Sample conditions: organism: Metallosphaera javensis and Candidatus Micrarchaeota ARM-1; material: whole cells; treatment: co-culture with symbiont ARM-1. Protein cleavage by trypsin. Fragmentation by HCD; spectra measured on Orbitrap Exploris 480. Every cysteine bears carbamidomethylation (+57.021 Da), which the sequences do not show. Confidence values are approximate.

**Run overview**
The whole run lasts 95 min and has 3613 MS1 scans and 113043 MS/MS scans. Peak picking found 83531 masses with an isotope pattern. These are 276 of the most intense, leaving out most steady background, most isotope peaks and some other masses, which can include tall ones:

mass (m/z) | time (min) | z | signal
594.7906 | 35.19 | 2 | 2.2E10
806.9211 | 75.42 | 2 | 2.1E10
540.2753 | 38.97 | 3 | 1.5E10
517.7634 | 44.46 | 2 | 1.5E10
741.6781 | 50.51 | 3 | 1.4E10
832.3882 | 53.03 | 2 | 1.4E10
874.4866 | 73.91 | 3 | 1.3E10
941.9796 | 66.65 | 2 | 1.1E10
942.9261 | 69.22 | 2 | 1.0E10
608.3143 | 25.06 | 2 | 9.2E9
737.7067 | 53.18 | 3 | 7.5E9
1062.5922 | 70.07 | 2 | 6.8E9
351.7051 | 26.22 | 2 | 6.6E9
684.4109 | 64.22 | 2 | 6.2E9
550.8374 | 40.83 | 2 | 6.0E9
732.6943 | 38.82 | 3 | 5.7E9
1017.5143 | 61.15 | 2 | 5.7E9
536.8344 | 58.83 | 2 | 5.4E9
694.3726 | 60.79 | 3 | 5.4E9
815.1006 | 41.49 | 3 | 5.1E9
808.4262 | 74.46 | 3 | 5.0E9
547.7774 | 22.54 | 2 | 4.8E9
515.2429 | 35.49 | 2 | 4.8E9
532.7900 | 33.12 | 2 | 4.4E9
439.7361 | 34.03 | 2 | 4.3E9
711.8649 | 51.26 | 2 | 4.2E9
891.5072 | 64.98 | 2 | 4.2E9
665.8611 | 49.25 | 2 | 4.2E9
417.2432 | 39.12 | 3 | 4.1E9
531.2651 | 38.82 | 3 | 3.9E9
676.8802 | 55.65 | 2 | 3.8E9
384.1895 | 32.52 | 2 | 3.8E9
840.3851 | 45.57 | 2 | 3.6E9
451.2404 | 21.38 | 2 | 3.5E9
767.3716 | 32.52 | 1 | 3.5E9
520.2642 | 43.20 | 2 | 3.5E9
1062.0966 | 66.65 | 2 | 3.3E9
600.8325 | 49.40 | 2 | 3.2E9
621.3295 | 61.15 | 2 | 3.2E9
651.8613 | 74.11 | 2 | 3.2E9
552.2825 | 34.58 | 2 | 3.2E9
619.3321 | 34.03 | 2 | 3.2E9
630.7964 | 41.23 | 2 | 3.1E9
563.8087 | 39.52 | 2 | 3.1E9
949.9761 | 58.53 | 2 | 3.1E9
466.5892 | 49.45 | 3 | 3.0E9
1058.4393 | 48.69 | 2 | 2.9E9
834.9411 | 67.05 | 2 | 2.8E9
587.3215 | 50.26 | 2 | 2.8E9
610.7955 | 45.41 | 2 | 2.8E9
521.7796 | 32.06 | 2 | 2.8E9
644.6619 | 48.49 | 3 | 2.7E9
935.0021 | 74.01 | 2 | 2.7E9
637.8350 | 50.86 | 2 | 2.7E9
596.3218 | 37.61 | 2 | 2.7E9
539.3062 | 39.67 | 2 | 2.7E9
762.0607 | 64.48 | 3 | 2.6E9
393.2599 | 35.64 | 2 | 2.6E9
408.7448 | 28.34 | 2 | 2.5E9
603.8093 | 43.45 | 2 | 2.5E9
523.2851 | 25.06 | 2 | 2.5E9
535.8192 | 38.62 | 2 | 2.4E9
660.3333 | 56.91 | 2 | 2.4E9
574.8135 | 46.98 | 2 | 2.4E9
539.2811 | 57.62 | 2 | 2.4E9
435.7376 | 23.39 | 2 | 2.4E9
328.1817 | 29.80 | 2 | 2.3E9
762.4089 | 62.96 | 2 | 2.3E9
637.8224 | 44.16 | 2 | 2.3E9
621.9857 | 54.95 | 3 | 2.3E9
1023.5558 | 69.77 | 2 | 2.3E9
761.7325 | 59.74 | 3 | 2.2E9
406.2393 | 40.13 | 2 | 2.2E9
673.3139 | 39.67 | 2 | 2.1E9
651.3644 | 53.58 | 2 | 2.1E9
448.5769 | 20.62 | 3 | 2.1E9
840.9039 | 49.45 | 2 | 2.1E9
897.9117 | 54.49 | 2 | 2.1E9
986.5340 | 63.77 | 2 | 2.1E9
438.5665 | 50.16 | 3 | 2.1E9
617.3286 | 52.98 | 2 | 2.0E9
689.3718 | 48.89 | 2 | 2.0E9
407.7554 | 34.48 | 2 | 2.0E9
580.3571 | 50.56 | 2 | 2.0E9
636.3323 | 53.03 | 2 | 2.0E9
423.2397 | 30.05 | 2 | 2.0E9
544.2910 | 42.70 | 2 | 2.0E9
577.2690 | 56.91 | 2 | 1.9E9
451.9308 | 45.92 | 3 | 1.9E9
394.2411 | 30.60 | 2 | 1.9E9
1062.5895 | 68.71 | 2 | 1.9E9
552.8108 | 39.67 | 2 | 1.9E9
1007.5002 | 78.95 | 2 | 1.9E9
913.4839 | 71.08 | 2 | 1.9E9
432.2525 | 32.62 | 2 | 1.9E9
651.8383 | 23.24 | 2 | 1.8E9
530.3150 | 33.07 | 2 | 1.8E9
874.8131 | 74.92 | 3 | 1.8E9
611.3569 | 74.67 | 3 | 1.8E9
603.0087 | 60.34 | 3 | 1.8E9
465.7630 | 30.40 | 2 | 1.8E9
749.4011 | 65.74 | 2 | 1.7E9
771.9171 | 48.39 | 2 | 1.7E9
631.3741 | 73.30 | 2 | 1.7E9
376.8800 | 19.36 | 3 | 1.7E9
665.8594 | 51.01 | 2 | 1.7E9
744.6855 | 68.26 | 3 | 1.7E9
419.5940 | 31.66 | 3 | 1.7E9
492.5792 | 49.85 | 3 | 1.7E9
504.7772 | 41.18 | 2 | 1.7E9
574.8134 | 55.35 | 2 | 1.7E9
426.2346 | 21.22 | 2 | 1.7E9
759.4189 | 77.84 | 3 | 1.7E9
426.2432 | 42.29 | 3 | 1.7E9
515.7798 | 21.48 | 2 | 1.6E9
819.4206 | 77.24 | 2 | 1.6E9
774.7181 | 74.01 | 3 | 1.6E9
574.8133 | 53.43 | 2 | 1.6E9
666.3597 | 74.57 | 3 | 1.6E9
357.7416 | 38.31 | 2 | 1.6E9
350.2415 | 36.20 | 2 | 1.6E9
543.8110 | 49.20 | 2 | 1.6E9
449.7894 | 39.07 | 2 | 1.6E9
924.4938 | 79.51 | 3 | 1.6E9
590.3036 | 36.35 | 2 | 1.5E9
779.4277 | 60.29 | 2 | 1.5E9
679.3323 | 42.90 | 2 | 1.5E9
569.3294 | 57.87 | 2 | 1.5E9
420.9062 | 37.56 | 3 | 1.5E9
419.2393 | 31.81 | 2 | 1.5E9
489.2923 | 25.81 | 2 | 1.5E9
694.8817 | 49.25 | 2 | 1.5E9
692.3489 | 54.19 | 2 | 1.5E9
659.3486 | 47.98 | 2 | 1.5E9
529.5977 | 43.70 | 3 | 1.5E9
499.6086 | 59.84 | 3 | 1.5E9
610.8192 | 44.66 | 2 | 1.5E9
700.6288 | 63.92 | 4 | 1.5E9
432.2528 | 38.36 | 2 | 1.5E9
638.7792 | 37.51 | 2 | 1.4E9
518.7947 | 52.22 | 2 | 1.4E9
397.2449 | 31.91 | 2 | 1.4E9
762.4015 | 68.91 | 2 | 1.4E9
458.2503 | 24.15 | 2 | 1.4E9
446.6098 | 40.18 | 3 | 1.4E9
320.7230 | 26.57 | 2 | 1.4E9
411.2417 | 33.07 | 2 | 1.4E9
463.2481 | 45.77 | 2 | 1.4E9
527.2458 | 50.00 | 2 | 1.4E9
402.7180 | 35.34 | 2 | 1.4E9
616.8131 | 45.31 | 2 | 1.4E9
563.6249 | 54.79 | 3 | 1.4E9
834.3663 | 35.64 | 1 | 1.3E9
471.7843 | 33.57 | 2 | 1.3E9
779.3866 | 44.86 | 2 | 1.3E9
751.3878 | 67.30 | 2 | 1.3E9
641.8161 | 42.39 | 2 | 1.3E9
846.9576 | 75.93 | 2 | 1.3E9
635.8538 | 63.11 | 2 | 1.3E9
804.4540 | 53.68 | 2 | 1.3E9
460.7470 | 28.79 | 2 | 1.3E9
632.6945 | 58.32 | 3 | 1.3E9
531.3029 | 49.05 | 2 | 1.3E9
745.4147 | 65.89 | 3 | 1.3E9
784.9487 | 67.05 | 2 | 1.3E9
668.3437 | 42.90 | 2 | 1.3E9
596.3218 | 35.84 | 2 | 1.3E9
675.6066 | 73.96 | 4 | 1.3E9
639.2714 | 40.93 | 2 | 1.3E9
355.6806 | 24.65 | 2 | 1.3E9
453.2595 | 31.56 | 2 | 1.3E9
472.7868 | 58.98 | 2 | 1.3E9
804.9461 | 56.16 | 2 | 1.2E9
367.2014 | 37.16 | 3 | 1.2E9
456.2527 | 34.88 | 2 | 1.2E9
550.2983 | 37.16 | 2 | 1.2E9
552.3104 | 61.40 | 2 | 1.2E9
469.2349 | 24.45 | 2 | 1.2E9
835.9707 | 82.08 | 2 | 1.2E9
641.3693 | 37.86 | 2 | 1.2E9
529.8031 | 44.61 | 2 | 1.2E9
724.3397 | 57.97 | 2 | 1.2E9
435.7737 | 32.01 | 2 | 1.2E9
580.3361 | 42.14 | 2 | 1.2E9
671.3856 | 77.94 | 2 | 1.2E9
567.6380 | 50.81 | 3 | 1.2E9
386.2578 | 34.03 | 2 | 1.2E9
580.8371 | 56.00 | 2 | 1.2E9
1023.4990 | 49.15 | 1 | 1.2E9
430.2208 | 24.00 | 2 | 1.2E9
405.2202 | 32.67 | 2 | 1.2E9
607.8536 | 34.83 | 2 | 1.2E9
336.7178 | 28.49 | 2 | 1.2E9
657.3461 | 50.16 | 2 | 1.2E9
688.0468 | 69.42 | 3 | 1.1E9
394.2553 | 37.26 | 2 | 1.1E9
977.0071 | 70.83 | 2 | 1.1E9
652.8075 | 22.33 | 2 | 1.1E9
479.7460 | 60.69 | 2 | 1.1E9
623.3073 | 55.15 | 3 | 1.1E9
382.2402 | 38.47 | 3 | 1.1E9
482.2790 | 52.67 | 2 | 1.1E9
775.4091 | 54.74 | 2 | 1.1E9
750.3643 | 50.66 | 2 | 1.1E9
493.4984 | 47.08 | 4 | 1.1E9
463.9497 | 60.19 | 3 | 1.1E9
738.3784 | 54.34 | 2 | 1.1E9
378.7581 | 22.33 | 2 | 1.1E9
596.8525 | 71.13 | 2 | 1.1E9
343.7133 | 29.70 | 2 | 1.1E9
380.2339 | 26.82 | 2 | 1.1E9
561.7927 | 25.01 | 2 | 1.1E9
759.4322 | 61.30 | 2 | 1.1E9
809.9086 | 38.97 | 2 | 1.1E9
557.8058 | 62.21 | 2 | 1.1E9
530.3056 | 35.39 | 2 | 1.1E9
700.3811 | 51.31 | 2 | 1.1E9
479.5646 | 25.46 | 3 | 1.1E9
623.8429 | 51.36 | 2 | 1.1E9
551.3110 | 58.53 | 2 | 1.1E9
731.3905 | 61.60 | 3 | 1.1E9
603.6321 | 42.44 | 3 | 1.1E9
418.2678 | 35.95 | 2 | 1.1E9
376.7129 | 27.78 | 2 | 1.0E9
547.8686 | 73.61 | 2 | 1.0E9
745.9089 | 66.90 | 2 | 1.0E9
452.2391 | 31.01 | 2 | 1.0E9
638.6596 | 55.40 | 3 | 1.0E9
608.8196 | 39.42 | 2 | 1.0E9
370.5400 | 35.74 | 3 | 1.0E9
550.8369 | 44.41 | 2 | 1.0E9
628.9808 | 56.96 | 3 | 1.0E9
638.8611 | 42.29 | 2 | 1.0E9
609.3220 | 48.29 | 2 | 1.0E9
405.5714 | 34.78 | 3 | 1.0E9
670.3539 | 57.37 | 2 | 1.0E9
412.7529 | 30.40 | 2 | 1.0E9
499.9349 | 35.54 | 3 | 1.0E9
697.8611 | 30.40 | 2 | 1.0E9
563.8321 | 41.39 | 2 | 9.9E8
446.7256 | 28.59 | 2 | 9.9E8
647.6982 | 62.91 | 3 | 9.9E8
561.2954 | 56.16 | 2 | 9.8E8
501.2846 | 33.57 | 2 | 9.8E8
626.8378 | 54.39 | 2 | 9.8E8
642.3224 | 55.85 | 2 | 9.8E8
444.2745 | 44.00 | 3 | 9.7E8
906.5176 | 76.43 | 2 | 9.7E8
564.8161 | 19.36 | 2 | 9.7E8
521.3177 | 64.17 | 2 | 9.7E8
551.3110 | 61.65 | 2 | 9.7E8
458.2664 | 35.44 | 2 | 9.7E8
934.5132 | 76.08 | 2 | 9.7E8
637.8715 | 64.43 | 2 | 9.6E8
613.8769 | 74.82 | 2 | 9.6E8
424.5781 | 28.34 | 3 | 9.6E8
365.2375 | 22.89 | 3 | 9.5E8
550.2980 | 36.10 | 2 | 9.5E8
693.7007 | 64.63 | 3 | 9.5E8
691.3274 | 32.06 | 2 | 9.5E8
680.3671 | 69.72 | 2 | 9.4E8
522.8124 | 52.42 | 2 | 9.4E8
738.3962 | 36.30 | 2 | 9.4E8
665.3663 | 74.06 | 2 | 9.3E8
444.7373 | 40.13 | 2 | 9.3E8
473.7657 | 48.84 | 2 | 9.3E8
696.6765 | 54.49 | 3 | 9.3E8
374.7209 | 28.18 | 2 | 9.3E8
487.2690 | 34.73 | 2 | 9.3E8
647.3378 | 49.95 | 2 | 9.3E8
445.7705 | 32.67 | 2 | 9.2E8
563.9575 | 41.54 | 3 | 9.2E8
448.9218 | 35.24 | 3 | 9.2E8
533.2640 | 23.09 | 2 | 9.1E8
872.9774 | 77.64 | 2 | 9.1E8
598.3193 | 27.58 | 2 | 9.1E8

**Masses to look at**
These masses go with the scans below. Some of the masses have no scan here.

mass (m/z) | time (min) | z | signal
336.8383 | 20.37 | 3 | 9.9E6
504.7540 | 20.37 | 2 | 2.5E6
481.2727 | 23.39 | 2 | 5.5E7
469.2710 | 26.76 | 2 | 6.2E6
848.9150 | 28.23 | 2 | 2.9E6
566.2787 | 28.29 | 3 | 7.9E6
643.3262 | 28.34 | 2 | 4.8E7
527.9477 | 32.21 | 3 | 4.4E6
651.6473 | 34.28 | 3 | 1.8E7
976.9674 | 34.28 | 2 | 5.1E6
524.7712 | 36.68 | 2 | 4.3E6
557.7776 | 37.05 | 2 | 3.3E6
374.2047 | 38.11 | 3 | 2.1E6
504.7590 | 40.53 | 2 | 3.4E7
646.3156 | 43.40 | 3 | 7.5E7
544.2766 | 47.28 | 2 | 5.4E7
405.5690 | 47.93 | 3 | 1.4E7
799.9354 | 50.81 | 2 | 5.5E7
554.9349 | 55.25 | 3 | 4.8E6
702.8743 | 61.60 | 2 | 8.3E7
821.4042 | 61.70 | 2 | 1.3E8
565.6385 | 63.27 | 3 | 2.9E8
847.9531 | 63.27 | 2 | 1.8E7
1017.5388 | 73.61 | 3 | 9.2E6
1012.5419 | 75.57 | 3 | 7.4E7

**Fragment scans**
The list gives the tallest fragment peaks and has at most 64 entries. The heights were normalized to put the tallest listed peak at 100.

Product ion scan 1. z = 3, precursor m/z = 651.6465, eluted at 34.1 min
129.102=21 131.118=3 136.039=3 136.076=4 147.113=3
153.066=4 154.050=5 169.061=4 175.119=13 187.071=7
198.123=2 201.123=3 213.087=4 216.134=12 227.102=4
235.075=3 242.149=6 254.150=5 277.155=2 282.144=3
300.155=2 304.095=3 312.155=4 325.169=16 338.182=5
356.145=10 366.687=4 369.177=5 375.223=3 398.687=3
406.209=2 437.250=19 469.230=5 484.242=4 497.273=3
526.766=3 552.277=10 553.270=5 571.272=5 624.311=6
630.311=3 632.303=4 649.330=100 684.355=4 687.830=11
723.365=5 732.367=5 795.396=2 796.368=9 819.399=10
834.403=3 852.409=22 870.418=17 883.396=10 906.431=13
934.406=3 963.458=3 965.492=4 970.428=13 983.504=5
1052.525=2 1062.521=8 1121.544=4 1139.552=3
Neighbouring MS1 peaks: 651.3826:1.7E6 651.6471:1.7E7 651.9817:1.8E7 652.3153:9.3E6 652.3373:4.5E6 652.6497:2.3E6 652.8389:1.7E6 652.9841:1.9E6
Match: EGISKPEEISSM(+15.99)PDVYR, probability 99%
Interpreted peaks:
- y1, 175.119
- y2, 338.182
- y3, 437.250
- y4, 552.277
- y5, 649.330
- y5^2, 325.169
- y6, 796.368
- y6^2, 398.687
- y7, 883.396
- y8, 970.428
- b2, 187.071
- b3, 300.155
- b8, 870.418
- b9, 983.504
- y5-NH3, 632.303
- y6-CH4SO, 732.367
- y6-CH4SO^2, 366.687
- y7-CH4SO, 819.399
- y8-CH4SO, 906.431
- b2-H2O, 169.061
- b3-H2O, 282.144
- b4-H2O, 369.177
- b5-H2O, 497.273
- b7-H2O, 723.365
- b8-H2O, 852.409
- b9-H2O, 965.492
- b10-H2O, 1052.525
- b10-H2O^2, 526.766
- b11-H2O, 1139.552
- prec-CH4SO^3, 630.311
- SK-H2O internal, 198.123
- IS internal, 201.123
- PD internal, 213.087
- SK internal, 216.134
- PE internal, 227.102
- SM(+15.99) internal, 235.075
- PDV internal, 312.155
- PEE internal, 356.145
- PEEI internal, 469.230
- KPEE internal, 484.242
- Imm-Y, 136.076

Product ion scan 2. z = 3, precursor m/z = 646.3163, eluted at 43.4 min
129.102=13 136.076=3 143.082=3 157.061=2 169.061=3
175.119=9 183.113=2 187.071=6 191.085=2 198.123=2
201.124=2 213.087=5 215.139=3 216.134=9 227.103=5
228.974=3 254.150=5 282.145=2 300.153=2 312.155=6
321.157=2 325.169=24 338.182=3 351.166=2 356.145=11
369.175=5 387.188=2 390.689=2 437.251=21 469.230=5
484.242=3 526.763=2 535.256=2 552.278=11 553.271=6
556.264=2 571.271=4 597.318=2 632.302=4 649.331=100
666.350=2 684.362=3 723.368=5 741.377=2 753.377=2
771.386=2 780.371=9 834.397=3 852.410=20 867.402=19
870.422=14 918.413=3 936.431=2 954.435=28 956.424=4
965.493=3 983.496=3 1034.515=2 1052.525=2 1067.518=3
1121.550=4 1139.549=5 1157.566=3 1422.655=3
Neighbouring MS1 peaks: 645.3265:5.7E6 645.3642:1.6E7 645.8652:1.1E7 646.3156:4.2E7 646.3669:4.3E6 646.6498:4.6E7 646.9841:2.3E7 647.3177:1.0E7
Compared with scan 1, this peptide measures about 15.99 Da lighter. The peaks in common include scan 1's b8, b9, y1, y2, y3, y4, y5 and y5^2. Shifted by that mass, divided by the ion's charge: scan 1's y6 to 780.371, y6^2 to 390.689, y7 to 867.402, y8 to 954.435.
Match: EGISKPEEISSMPDVYR, probability 99%
Interpreted peaks:
- y1, 175.119
- y2, 338.182
- y3, 437.251
- y4, 552.278
- y5, 649.331
- y5^2, 325.169
- y6, 780.371
- y6^2, 390.689
- y7, 867.402
- y8, 954.435
- y9, 1067.518
- y12, 1422.655
- b2, 187.071
- b3, 300.153
- b4, 387.188
- b7, 741.377
- b8, 870.422
- b9, 983.496
- b11, 1157.566
- y2-NH3, 321.157
- y4-NH3, 535.256
- y5-NH3, 632.302
- y8-H2O, 936.431
- b2-H2O, 169.061
- b3-H2O, 282.145
- b4-H2O, 369.175
- b7-H2O, 723.368
- b8-H2O, 852.410
- b9-H2O, 965.493
- b10-H2O, 1052.525
- b10-H2O^2, 526.763
- b11-H2O, 1139.549
- IS-H2O internal, 183.113
- SK-H2O internal, 198.123
- IS internal, 201.124
- PD internal, 213.087
- SK internal, 216.134
- PE internal, 227.103
- PDV internal, 312.155
- PEE internal, 356.145
- PEEI internal, 469.230
- KPEE internal, 484.242
- PEEIS internal, 556.264
- Imm-Y, 136.076

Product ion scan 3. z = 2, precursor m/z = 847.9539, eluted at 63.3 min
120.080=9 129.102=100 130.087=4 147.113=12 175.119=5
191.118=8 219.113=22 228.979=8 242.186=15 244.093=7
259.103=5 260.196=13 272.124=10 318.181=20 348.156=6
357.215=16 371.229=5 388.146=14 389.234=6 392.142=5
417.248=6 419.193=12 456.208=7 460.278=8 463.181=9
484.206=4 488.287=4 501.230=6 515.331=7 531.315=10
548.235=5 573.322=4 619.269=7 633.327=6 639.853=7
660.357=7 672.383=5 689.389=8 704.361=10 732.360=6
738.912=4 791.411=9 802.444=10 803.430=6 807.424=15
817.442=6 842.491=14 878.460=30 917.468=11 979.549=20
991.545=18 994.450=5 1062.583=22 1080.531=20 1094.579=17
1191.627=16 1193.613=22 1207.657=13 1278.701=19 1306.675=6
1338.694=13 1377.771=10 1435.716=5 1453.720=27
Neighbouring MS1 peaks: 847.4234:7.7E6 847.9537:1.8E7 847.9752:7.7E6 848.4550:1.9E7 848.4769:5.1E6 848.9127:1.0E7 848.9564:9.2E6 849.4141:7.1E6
Match: LKDFEAIAFEAAELK, probability 99%
Interpreted peaks:
- y1, 147.113
- y2, 260.196
- y4, 460.278
- y5, 531.315
- y6, 660.357
- y7, 807.424
- y8, 878.460
- y9, 991.545
- y10, 1062.583
- y11, 1191.627
- y12, 1338.694
- y13, 1453.720
- y14^2, 791.411
- b2, 242.186
- b3, 357.215
- b5, 633.327
- b6, 704.361
- b7, 817.442
- b12, 1306.675
- b13, 1435.716
- y1-H2O, 129.102
- y1-NH3, 130.087
- y3-H2O, 371.229
- EAA internal, 272.124
- FEA internal, 348.156
- DFE internal, 392.142
- AFEA internal, 419.193
- DFEA internal, 463.181
- Imm-F, 120.080

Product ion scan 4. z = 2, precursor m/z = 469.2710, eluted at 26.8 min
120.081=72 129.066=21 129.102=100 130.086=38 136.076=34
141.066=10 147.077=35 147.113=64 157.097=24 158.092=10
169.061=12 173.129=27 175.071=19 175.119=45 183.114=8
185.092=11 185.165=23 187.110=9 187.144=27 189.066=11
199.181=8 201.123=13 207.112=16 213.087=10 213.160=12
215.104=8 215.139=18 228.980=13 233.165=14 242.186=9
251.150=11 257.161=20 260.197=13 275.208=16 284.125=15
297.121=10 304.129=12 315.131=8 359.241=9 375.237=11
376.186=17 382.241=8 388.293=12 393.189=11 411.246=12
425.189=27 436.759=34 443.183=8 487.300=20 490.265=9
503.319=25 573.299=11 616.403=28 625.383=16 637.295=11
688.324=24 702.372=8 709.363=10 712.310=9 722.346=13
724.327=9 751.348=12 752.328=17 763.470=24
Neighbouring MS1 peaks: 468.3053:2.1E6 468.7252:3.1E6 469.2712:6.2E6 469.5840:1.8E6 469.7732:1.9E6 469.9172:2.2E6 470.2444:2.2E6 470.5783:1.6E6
Match: SSFIDLKK, probability 99%
Interpreted peaks:
- y1, 147.113
- y2, 275.208
- y3, 388.293
- y4, 503.319
- y5, 616.403
- y6, 763.470
- y6^2, 382.241
- b2, 175.071
- y1-H2O, 129.102
- y1-NH3, 130.086
- b3-H2O, 304.129
- a2, 147.077
- FID internal, 376.186
- Imm-F, 120.081

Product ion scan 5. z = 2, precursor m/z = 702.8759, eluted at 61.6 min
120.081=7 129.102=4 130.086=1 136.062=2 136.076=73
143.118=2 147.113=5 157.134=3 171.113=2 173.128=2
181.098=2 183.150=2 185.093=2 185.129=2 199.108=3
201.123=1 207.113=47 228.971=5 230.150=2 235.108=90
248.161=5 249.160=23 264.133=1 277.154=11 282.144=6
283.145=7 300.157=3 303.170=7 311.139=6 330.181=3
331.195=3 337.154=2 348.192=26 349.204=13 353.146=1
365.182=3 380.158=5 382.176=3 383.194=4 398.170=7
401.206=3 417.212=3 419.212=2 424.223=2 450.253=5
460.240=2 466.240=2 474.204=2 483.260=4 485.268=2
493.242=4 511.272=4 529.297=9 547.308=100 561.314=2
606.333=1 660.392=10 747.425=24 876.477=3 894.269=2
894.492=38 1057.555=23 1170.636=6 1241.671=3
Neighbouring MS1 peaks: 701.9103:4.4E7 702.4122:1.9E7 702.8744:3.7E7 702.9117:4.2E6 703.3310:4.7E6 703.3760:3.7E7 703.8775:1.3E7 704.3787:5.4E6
Match: YALYFSIPTTTK, probability 99%
Interpreted peaks:
- y1, 147.113
- y2, 248.161
- y3, 349.204
- y4, 450.253
- y5, 547.308
- y6, 660.392
- y7, 747.425
- y8, 894.492
- y9, 1057.555
- y10, 1170.636
- y11, 1241.671
- b2, 235.108
- b3, 348.192
- y1-H2O, 129.102
- y1-NH3, 130.086
- y2-H2O, 230.150
- y3-H2O, 331.195
- y5-H2O, 529.297
- y8-H2O, 876.477
- b3-H2O, 330.181
- b4-H2O, 493.242
- a2, 207.113
- AL-CO internal, 157.134
- PT-CO internal, 171.113
- SI-CO internal, 173.128
- PT-H2O internal, 181.098
- AL internal, 185.129
- PT internal, 199.108
- SI internal, 201.123
- LY-CO internal, 249.160
- LY internal, 277.154
- PTT-H2O internal, 282.144
- YF-CO internal, 283.145
- PTT internal, 300.157
- YF internal, 311.139
- YFS-H2O internal, 380.158
- YFS internal, 398.170
- LYF internal, 424.223
- Imm-F, 120.081
- Imm-Y, 136.076

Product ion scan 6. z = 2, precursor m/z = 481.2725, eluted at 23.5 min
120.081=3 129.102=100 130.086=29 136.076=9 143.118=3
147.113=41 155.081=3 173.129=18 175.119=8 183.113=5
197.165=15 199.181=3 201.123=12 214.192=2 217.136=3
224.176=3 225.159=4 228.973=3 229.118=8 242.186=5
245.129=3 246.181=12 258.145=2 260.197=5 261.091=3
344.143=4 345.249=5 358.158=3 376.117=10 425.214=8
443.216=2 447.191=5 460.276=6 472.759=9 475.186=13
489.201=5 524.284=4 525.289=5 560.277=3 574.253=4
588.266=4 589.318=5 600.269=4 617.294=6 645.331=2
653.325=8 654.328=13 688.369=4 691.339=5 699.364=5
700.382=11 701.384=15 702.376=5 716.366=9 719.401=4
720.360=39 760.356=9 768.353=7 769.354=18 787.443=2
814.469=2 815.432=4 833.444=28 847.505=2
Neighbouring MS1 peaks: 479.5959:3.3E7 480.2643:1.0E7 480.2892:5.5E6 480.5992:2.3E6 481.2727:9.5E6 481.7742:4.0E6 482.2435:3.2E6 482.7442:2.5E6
Match: KIMEDVVK, probability 99%
Interpreted peaks:
- y1, 147.113
- y2, 246.181
- y3, 345.249
- y4, 460.276
- y5, 589.318
- y6, 720.360
- y7, 833.444
- b2, 242.186
- b5, 617.294
- b6, 716.366
- b7, 815.432
- y1-H2O, 129.102
- y1-NH3, 130.086
- b2-H2O, 224.176
- b2-NH3, 225.159
- b5-NH3, 600.269
- a2, 214.192
- a6, 688.369
- a7, 787.443
- prec-NH3^2, 472.759
- EDV internal, 344.143
- MED internal, 376.117
- EDVV internal, 443.216
- MEDV internal, 475.186
- IMED internal, 489.201

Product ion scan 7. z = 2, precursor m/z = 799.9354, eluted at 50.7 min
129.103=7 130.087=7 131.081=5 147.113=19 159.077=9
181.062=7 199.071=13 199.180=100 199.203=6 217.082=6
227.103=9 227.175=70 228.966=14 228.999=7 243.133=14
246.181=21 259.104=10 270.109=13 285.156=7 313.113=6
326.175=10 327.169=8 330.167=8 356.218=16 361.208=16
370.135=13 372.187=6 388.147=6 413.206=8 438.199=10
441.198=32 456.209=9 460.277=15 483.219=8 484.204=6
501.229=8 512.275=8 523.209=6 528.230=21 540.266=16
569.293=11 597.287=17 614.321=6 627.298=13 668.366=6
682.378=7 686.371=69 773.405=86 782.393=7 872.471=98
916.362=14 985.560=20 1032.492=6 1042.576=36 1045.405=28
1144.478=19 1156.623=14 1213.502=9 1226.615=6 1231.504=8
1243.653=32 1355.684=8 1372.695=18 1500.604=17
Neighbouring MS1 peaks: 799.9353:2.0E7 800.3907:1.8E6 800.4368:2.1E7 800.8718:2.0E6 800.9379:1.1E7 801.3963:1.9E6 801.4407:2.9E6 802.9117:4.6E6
Match: LLESNGIVSPEVDVK, probability 99%
Interpreted peaks:
- y1, 147.113
- y2, 246.181
- y3, 361.208
- y4, 460.277
- y6, 686.371
- y7, 773.405
- y8, 872.471
- y9, 985.560
- y10, 1042.576
- y11, 1156.623
- y12, 1243.653
- y13, 1372.695
- b2, 227.175
- b3, 356.218
- y1-H2O, 129.103
- y1-NH3, 130.087
- y6-H2O, 668.366
- b5-NH3, 540.266
- b6-NH3, 597.287
- a2, 199.180
- ES-H2O internal, 199.071
- ES internal, 217.082
- PE internal, 227.103
- LE internal, 243.133
- SNG internal, 259.104
- NGI internal, 285.156
- LES internal, 330.167
- SNGI internal, 372.187
- ESNG internal, 388.147
- VSPE internal, 413.206
- PEVD internal, 441.198

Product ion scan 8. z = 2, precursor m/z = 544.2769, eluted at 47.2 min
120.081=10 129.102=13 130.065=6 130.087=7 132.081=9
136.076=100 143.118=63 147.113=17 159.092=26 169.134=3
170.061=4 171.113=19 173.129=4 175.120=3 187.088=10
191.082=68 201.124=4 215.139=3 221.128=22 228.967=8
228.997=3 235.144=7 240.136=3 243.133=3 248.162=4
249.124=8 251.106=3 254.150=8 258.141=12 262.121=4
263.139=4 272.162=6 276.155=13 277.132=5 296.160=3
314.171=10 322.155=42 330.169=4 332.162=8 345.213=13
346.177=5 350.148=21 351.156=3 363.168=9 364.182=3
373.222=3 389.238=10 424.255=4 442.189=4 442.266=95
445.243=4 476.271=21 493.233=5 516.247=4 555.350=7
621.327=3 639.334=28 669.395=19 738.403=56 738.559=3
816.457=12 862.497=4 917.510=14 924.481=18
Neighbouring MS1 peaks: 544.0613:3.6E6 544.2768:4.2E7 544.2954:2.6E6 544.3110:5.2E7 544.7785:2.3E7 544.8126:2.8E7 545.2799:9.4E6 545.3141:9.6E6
Match: no confident match

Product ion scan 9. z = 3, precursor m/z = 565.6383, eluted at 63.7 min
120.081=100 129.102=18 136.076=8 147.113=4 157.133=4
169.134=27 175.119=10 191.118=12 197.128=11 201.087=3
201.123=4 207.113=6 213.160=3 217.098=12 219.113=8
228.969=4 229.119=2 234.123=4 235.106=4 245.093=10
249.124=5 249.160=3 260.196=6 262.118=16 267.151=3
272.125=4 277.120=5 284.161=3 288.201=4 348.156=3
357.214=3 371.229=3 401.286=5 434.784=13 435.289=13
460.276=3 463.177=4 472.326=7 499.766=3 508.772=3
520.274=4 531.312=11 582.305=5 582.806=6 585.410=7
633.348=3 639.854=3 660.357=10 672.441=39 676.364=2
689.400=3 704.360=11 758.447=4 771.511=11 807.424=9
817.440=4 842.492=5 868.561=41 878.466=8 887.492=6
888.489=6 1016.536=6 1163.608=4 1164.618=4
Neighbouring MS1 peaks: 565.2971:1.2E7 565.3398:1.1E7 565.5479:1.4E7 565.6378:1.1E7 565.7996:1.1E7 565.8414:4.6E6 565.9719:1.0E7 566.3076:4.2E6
The same neutral mass as scan 3, at another charge and at about the same time. Recurring here: scan 3's b7, y1, y2, y4, y5, y6, y7 and y8.
Match: LKDFEAIAFEAAELK, probability 99%
Interpreted peaks:
- y1, 147.113
- y2, 260.196
- y4, 460.276
- y5, 531.312
- y6, 660.357
- y7, 807.424
- y8, 878.466
- b3, 357.214
- b6, 704.360
- b7, 817.440
- b8, 888.489
- b10^2, 582.806
- y1-H2O, 129.102
- y3-H2O, 371.229
- a6, 676.364
- EAA internal, 272.125
- FEA internal, 348.156
- Imm-F, 120.081
Probable second peptide in the scan: FNPVSLAILR, charge 2, m/z 565.34; its peaks: y1 175.119, b2 262.118, y2 288.201, y3 401.286, y4 472.326, y5 585.410, y6 672.441, y7 771.511, y8 868.561

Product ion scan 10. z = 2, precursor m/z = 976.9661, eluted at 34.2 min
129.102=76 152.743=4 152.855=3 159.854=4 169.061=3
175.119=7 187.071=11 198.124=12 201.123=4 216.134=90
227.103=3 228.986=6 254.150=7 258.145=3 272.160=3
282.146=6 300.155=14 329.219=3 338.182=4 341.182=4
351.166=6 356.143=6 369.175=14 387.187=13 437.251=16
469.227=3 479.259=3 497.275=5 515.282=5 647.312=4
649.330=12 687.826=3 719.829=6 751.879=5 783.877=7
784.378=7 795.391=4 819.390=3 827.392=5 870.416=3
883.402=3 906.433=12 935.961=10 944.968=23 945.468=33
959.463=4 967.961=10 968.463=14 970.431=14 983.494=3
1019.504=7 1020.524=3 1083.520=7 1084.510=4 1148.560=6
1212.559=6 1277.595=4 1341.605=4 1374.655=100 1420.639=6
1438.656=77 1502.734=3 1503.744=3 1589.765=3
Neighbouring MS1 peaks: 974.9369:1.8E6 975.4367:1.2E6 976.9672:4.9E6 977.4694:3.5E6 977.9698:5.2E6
The same neutral mass as scan 1, at another charge and at about the same time. Shared peaks include that scan's b3, b8, y1, y2, y3, y5, y7 and y8.
Match: EGISKPEEISSM(+15.99)PDVYR, probability 99%
Interpreted peaks:
- y1, 175.119
- y2, 338.182
- y3, 437.251
- y5, 649.330
- y7, 883.402
- y8, 970.431
- y9, 1083.520
- y10, 1212.559
- y11, 1341.605
- y12, 1438.656
- y12^2, 719.829
- y13^2, 783.877
- y14^2, 827.392
- b2, 187.071
- b3, 300.155
- b4, 387.187
- b5, 515.282
- b8, 870.416
- y8-CH4SO, 906.433
- y10-CH4SO, 1148.560
- y11-CH4SO, 1277.595
- y12-CH4SO, 1374.655
- y12-H2O, 1420.639
- y12-CH4SO^2, 687.826
- y13-CH4SO^2, 751.879
- y14-CH4SO^2, 795.391
- b2-H2O, 169.061
- b3-H2O, 282.146
- b4-H2O, 369.175
- b5-H2O, 497.275
- a3, 272.160
- prec-CH4SO^2, 944.968
- prec-H2O^2, 967.961
- prec-NH3^2, 968.463
- GIS internal, 258.145
- ISK internal, 329.219
- PEE internal, 356.143
- PEEI internal, 469.227
- y13^2 isotope, 784.378
- prec-CH4SO^2 isotope, 945.468

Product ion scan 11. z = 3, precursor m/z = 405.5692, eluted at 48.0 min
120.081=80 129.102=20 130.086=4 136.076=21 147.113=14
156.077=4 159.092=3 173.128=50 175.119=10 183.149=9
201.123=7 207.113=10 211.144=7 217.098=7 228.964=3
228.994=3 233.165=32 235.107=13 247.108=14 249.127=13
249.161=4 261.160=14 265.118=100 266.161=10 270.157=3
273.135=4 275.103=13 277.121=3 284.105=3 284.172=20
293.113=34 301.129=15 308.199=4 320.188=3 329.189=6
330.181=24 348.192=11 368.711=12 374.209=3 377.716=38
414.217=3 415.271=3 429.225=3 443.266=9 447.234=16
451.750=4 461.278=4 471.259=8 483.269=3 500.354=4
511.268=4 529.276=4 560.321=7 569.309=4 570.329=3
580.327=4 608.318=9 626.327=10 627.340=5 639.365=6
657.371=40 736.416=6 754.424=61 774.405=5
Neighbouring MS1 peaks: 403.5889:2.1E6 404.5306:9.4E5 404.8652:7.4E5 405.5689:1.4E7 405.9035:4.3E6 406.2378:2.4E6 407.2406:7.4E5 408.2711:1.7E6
Match: IFSLPPIYHK, probability 99%
Interpreted peaks:
- y1, 147.113
- y2, 284.172
- y3, 447.234
- y4, 560.321
- y5, 657.371
- y5^2, 329.189
- y6, 754.424
- y6^2, 377.716
- b2, 261.160
- b3, 348.192
- b4, 461.278
- y1-H2O, 129.102
- y1-NH3, 130.086
- y2-H2O, 266.161
- y3-H2O, 429.225
- b3-H2O, 330.181
- b4-H2O, 443.266
- a2, 233.165
- SL-CO internal, 173.128
- LP-CO internal, 183.149
- SL internal, 201.123
- FS-CO internal, 207.113
- LP internal, 211.144
- FS-H2O internal, 217.098
- FS internal, 235.107
- YH-CO internal, 273.135
- YH internal, 301.129
- LPP internal, 308.199
- PIY internal, 374.209
- PPIY internal, 471.259
- PIYH internal, 511.268
- PPIYH internal, 608.318
- Imm-F, 120.081
- Imm-Y, 136.076

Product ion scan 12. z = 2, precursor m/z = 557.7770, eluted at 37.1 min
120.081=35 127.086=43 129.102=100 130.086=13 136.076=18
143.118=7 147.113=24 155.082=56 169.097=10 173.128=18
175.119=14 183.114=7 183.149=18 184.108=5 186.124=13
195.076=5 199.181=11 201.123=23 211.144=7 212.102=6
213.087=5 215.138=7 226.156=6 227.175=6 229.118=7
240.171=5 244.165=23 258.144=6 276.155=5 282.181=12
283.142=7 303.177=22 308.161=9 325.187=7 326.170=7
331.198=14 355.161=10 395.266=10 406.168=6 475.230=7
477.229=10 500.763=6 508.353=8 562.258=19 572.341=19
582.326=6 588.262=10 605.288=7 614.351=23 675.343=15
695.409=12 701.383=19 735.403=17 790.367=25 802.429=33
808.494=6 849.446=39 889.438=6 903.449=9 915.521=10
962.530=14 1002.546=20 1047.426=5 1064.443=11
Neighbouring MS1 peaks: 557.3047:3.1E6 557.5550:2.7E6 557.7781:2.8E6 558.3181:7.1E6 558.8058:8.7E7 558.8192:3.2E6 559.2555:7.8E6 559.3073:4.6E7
Match: NPLDLSGDAGR, probability 99%
Interpreted peaks:
- y1, 175.119
- y3, 303.177
- y5, 475.230
- y6, 562.258
- y7, 675.343
- y8, 790.367
- y9, 903.449
- y10^2, 500.763
- b2, 212.102
- b3, 325.187
- b2-NH3, 195.076
- b3-NH3, 308.161
- a2, 184.108

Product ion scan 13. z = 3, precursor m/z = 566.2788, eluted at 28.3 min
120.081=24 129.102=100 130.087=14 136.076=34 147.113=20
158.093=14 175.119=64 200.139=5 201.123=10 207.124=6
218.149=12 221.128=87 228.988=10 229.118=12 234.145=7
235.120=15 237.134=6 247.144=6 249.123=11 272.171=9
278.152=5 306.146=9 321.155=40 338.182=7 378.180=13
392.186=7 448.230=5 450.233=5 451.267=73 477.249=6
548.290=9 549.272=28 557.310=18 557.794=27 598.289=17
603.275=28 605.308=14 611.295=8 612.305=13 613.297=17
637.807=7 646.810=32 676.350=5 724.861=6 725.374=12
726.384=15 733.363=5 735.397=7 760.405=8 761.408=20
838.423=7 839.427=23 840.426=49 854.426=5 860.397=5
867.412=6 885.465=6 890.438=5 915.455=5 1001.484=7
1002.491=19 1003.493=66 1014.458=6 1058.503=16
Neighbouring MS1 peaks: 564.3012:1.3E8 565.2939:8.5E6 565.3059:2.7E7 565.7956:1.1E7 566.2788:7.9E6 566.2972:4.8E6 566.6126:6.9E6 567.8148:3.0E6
Match: TFGVPHGGGGPGAGAVCAK, probability 99%
Interpreted peaks:
- y1, 147.113
- y2, 218.149
- y3, 378.180
- y4, 477.249
- y5, 548.290
- y6, 605.308
- y7, 676.350
- y8, 733.363
- y12, 1001.484
- y13, 1058.503
- y14^2, 598.289
- y15^2, 646.810
- y17^2, 724.861
- b2, 249.123
- b3, 306.146
- b10, 867.412
- y1-H2O, 129.102
- y1-NH3, 130.087
- y2-H2O, 200.139
- y2-NH3, 201.123
- b12-H2O, 1003.493
- a2, 221.128
- a3, 278.152
- Imm-F, 120.081

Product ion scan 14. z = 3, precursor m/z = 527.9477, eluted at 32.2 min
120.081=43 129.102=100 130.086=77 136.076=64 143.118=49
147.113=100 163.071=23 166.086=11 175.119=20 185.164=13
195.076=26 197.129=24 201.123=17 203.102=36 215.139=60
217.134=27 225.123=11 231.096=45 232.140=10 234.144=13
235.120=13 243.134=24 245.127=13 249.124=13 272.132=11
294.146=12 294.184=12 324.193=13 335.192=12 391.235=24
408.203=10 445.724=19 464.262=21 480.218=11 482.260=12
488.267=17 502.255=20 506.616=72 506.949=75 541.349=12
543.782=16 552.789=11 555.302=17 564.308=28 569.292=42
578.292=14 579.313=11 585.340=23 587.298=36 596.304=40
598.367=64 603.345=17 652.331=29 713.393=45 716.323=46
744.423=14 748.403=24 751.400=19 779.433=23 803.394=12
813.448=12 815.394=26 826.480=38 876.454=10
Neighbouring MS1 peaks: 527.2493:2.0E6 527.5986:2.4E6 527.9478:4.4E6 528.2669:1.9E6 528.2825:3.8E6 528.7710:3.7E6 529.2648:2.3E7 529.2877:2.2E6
Match: unassigned

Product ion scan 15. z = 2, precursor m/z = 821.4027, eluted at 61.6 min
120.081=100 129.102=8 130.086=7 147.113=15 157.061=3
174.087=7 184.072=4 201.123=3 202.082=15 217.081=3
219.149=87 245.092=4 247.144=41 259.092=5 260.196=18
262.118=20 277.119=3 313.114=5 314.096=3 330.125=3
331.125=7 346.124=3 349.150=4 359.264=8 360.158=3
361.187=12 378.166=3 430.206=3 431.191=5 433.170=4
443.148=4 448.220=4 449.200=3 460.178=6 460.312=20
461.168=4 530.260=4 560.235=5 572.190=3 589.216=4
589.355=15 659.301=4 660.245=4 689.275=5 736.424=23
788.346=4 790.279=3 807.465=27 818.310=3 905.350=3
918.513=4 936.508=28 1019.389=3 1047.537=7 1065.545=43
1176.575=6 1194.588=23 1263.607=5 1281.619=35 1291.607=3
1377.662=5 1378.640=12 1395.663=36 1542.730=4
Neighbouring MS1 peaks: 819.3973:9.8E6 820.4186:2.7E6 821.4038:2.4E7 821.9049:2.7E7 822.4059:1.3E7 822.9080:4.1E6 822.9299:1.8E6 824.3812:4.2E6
Match: VFNSEEEAFETVLK, probability 99%
Interpreted peaks:
- y1, 147.113
- y2, 260.196
- y3, 359.264
- y4, 460.312
- y5, 589.355
- y6, 736.424
- y7, 807.465
- y8, 936.508
- y9, 1065.545
- y10, 1194.588
- y11, 1281.619
- y12, 1395.663
- y13, 1542.730
- b2, 247.144
- b3, 361.187
- b4, 448.220
- y1-H2O, 129.102
- y1-NH3, 130.086
- y9-H2O, 1047.537
- y10-H2O, 1176.575
- y11-H2O, 1263.607
- y12-H2O, 1377.662
- y12-NH3, 1378.640
- b4-H2O, 430.206
- b4-NH3, 431.191
- b5-NH3, 560.235
- b6-NH3, 689.275
- a2, 219.149
- NS-CO internal, 174.087
- NS-H2O internal, 184.072
- TV internal, 201.123
- NS internal, 202.082
- SE internal, 217.081
- EE internal, 259.092
- FN internal, 262.118
- FE internal, 277.119
- NSE-H2O internal, 313.114
- NSE internal, 331.125
- SEE internal, 346.124
- FNS internal, 349.150
- FET-H2O internal, 360.158
- FET internal, 378.166
- AFET internal, 449.200
- Imm-F, 120.081

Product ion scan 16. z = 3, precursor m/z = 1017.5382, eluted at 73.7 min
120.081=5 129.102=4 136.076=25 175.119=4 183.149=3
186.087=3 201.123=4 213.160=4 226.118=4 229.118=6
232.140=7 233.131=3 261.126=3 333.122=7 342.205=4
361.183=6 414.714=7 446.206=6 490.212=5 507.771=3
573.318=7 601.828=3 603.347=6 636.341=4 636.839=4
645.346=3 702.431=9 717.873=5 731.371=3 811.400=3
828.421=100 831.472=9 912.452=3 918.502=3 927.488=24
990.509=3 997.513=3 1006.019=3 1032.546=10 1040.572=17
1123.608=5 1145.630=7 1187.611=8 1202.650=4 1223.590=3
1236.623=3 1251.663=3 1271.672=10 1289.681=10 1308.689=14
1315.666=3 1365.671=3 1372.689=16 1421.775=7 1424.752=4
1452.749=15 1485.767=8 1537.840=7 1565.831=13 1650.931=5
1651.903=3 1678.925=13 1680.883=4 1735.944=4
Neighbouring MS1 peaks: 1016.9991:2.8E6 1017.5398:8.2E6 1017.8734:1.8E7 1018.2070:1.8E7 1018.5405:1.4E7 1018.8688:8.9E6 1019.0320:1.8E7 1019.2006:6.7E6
Match: RVAYIVESNLGSYILGQM(+15.99)IVPQLEEGR, probability 99%
Interpreted peaks:
- y1, 175.119
- y2, 232.140
- y3, 361.183
- y6, 731.371
- y7, 828.421
- y7^2, 414.714
- y8, 927.488
- y9, 1040.572
- y10, 1187.611
- y11, 1315.666
- y12, 1372.689
- y13, 1485.767
- b6, 702.431
- b7, 831.472
- b8, 918.502
- b9, 1032.546
- b10, 1145.630
- b10^2, 573.318
- b11, 1202.650
- b11^2, 601.828
- b12, 1289.681
- b12^2, 645.346
- b13, 1452.749
- b14, 1565.831
- b15, 1678.925
- b16, 1735.944
- b18^2, 1006.019
- y7-NH3, 811.400
- y10-CH4SO, 1123.608
- y11-CH4SO, 1251.663
- y12-CH4SO, 1308.689
- y13-CH4SO, 1421.775
- b2-NH3^2, 120.081
- b9-H2O^2, 507.771
- b12-H2O, 1271.672
- b12-H2O^2, 636.341
- b13-H2O^2, 717.873
- b18-NH3^2, 997.513
- a13, 1424.752
- a14, 1537.840
- a15, 1650.931
- GQ internal, 186.087
- VE-CO internal, 201.123
- IV internal, 213.160
- PQ internal, 226.118
- VE internal, 229.118
- M(+15.99)I-CO internal, 233.131
- M(+15.99)I internal, 261.126
- GQM(+15.99) internal, 333.122
- IVE internal, 342.205
- LGQM(+15.99) internal, 446.206
- Imm-Y, 136.076
- b12-H2O^2 isotope, 636.839

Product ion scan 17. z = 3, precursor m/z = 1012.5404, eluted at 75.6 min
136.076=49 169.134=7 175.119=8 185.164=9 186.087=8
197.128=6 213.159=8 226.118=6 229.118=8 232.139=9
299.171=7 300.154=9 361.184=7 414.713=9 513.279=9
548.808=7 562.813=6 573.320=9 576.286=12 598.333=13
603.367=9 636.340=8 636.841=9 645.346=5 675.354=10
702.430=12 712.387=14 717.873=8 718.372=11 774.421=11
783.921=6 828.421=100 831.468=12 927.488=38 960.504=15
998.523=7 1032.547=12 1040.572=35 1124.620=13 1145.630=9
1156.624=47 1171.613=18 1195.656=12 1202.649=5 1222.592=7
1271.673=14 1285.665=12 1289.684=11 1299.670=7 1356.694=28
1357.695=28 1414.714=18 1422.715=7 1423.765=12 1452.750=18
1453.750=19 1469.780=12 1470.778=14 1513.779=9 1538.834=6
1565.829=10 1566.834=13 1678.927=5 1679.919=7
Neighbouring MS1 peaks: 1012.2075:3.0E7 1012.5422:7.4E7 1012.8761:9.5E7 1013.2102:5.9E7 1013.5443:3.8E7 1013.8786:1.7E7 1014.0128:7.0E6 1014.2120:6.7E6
Match: RVAYIVESNLGSYILGQMIVPQLEEGR as its M+1 isotope, probability 99%
Interpreted peaks:
- y1, 175.119
- y2, 232.139
- y3, 361.184
- y7, 828.421
- y7^2, 414.713
- y8, 927.488
- y9, 1040.572
- y10, 1171.613
- y11, 1299.670
- y12, 1356.694
- y13, 1469.780
- b5, 603.367
- b6, 702.430
- b7, 831.468
- b9, 1032.547
- b10, 1145.630
- b10^2, 573.320
- b11, 1202.649
- b12, 1289.684
- b12^2, 645.346
- b13, 1452.750
- b14, 1565.829
- b15, 1678.927
- b12-H2O, 1271.673
- b12-H2O^2, 636.340
- b13-H2O^2, 717.873
- b14-H2O^2, 774.421
- VP-CO internal, 169.134
- IV-CO internal, 185.164
- GQ internal, 186.087
- VP internal, 197.128
- IV internal, 213.159
- PQ internal, 226.118
- VE internal, 229.118
- LGQ internal, 299.171
- Imm-Y, 136.076
- b12-H2O^2 isotope, 636.841
- b13-H2O^2 isotope, 718.372
- y12 isotope, 1357.695
- b13 isotope, 1453.750
- y13 isotope, 1470.778
- b14 isotope, 1566.834
- b15 isotope, 1679.919

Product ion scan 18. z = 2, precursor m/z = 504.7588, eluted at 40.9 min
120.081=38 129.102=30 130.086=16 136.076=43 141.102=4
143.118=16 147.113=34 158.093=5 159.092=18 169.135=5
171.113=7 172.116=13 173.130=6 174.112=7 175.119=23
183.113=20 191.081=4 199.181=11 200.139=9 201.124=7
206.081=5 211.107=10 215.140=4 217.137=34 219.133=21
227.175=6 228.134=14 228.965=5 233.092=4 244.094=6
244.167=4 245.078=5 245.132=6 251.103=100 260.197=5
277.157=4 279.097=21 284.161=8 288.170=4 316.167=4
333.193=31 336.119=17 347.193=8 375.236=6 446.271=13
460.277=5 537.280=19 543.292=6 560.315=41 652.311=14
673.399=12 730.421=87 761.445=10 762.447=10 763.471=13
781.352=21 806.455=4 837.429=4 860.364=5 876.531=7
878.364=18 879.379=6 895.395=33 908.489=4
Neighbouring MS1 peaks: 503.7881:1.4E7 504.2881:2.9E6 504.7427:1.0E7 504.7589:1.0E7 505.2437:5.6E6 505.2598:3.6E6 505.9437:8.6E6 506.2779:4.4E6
Match: DYGLNASLR, probability 99%
Interpreted peaks:
- y1, 175.119
- y3, 375.236
- y4, 446.271
- y5, 560.315
- y6, 673.399
- y7, 730.421
- b2, 279.097
- b3, 336.119
- y1-NH3, 158.093
- y5-NH3, 543.292
- a2, 251.103
- Imm-Y, 136.076

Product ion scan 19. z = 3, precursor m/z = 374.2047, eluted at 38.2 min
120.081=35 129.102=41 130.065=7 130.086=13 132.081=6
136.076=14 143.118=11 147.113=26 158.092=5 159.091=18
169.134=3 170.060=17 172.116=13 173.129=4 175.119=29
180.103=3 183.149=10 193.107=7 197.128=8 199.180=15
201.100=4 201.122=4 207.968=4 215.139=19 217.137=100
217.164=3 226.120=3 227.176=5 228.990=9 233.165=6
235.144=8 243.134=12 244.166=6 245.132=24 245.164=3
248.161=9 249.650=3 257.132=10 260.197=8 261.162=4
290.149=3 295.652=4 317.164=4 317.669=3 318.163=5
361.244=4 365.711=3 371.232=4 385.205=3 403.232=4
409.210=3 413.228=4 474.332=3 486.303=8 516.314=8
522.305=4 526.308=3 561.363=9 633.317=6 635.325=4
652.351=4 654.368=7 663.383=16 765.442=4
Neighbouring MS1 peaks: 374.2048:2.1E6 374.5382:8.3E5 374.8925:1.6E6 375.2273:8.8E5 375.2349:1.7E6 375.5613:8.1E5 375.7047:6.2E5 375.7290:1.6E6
Match: VDDKFLLDR, probability 90%
Interpreted peaks:
- y1, 175.119
- y2, 290.149
- y3, 403.232
- y4, 516.314
- y5, 663.383
- y1-NH3, 158.092
- Imm-F, 120.081

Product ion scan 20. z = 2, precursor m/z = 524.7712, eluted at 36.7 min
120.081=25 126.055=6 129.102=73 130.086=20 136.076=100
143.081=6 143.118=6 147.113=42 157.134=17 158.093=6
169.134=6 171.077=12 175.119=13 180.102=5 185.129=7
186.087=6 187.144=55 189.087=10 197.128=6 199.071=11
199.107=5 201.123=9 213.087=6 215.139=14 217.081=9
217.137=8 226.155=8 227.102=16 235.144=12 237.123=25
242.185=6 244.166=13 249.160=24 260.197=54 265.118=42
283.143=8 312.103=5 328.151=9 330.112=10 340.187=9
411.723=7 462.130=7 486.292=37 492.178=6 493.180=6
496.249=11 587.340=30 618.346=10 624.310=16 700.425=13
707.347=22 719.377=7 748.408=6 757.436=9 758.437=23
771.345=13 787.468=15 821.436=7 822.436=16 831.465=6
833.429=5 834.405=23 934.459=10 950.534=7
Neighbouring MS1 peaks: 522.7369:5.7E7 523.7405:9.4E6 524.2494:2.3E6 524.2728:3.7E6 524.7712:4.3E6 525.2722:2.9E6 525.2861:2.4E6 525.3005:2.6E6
Match: ESMITPEIK as its M+1 isotope, probability 90%
Interpreted peaks:
- y1, 147.113
- y2, 260.197
- y4, 486.292
- y5, 587.340
- y6, 700.425
- y7, 831.465
- b2, 217.081
- y1-H2O, 129.102
- y1-NH3, 130.086
- y2-H2O, 242.185
- b2-H2O, 199.071
- b3-H2O, 330.112
- a2, 189.087
- TPE internal, 328.151
- PEI internal, 340.187

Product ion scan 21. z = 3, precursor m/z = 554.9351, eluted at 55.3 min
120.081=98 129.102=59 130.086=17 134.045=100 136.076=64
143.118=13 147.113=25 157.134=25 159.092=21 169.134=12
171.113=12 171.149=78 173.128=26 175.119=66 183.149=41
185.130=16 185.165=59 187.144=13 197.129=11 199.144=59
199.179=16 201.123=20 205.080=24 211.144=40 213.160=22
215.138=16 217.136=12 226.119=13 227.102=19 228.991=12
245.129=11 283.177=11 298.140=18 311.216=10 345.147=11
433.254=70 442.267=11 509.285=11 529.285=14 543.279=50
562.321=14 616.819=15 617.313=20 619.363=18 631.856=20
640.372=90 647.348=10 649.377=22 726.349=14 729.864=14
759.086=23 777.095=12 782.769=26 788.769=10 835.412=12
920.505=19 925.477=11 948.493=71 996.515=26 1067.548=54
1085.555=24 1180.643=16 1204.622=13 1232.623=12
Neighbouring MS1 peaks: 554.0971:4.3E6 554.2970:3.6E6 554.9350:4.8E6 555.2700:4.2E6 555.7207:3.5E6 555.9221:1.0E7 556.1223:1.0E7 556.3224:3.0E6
Match: LREWYSIHFPEAD, probability 99%
Interpreted peaks:
- y1, 134.045
- y2, 205.080
- b6, 835.412
- b7, 948.493
- b8, 1085.555
- b8^2, 543.279
- b9, 1232.623
- b9^2, 616.819
- b11^2, 729.864
- b8-H2O, 1067.548
- a7, 920.505
- a9, 1204.622
- PEA internal, 298.140
- Imm-F, 120.081
- Imm-Y, 136.076
- Imm-W, 159.092

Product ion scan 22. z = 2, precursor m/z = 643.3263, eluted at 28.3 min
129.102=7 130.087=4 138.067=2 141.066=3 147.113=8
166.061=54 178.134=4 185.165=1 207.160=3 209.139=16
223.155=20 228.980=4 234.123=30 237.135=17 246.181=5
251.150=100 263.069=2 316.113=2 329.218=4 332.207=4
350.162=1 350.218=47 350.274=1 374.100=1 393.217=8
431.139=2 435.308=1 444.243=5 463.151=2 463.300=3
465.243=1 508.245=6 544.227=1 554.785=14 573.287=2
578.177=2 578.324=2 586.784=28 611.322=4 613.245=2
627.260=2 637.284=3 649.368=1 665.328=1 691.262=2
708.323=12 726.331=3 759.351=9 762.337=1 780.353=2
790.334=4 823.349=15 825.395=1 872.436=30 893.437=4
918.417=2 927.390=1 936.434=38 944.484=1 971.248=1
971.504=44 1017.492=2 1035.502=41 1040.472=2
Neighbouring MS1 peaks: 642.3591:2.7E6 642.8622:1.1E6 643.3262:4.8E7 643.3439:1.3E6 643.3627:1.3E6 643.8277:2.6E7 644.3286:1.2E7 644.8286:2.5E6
Match: none found

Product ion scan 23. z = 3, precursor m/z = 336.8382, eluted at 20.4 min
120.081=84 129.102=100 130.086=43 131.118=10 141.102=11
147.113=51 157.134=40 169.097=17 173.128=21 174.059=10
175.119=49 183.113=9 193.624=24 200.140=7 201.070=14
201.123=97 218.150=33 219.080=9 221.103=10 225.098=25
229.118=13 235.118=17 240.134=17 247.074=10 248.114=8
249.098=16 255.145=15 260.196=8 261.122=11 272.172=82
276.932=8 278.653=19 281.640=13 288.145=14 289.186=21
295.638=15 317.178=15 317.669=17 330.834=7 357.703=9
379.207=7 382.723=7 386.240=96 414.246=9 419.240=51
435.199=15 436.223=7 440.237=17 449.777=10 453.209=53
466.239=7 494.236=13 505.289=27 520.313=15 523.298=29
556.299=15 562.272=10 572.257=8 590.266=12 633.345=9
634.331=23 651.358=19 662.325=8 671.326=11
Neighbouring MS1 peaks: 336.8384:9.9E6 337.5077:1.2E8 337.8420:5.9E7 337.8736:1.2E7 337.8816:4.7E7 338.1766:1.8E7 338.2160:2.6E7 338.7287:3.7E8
Match: HSLDHFPR, probability 99%
Interpreted peaks:
- y1, 175.119
- y2, 272.172
- y3, 419.240
- y4, 556.299
- y4^2, 278.653
- y5, 671.326
- y7^2, 436.223
- b2, 225.098
- b4, 453.209
- b5, 590.266
- b5^2, 295.638
- y2-NH3, 255.145
- b4-H2O, 435.199
- b5-H2O, 572.257
- a5, 562.272
- prec-H2O^3, 330.834
- Imm-F, 120.081
Probable second peptide in the scan: MDLQHPAAK, charge 3, m/z 337.51; its peaks: y1 147.113, y2 218.150, b2 247.074, y3 289.186, y4 386.240, y5 523.298, y6 651.358

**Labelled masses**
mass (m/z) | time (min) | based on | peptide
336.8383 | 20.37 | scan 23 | HSLDHFPR
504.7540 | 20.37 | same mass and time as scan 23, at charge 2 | HSLDHFPR
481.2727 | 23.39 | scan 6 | KIMEDVVK
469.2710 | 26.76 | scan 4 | SSFIDLKK
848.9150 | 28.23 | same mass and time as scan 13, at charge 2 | TFGVPHGGGGPGAGAVCAK
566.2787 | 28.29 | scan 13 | TFGVPHGGGGPGAGAVCAK
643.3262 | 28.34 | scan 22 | not assigned
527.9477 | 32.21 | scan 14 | not assigned
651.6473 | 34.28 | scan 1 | EGISKPEEISSM(+15.99)PDVYR
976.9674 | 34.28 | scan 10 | EGISKPEEISSM(+15.99)PDVYR
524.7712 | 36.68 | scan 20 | ESMITPEIK as its M+1 isotope
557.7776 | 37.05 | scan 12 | NPLDLSGDAGR
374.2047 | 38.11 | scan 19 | VDDKFLLDR
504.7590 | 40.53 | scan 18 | DYGLNASLR
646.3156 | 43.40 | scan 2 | EGISKPEEISSMPDVYR
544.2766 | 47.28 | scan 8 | not assigned
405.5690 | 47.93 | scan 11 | IFSLPPIYHK
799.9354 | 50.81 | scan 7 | LLESNGIVSPEVDVK
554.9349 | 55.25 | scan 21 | LREWYSIHFPEAD
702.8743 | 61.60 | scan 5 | YALYFSIPTTTK
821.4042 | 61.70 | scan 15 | VFNSEEEAFETVLK
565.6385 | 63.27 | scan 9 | LKDFEAIAFEAAELK
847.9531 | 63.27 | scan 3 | LKDFEAIAFEAAELK
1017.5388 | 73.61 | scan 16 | RVAYIVESNLGSYILGQM(+15.99)IVPQLEEGR
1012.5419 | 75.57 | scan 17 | RVAYIVESNLGSYILGQMIVPQLEEGR as its M+1 isotope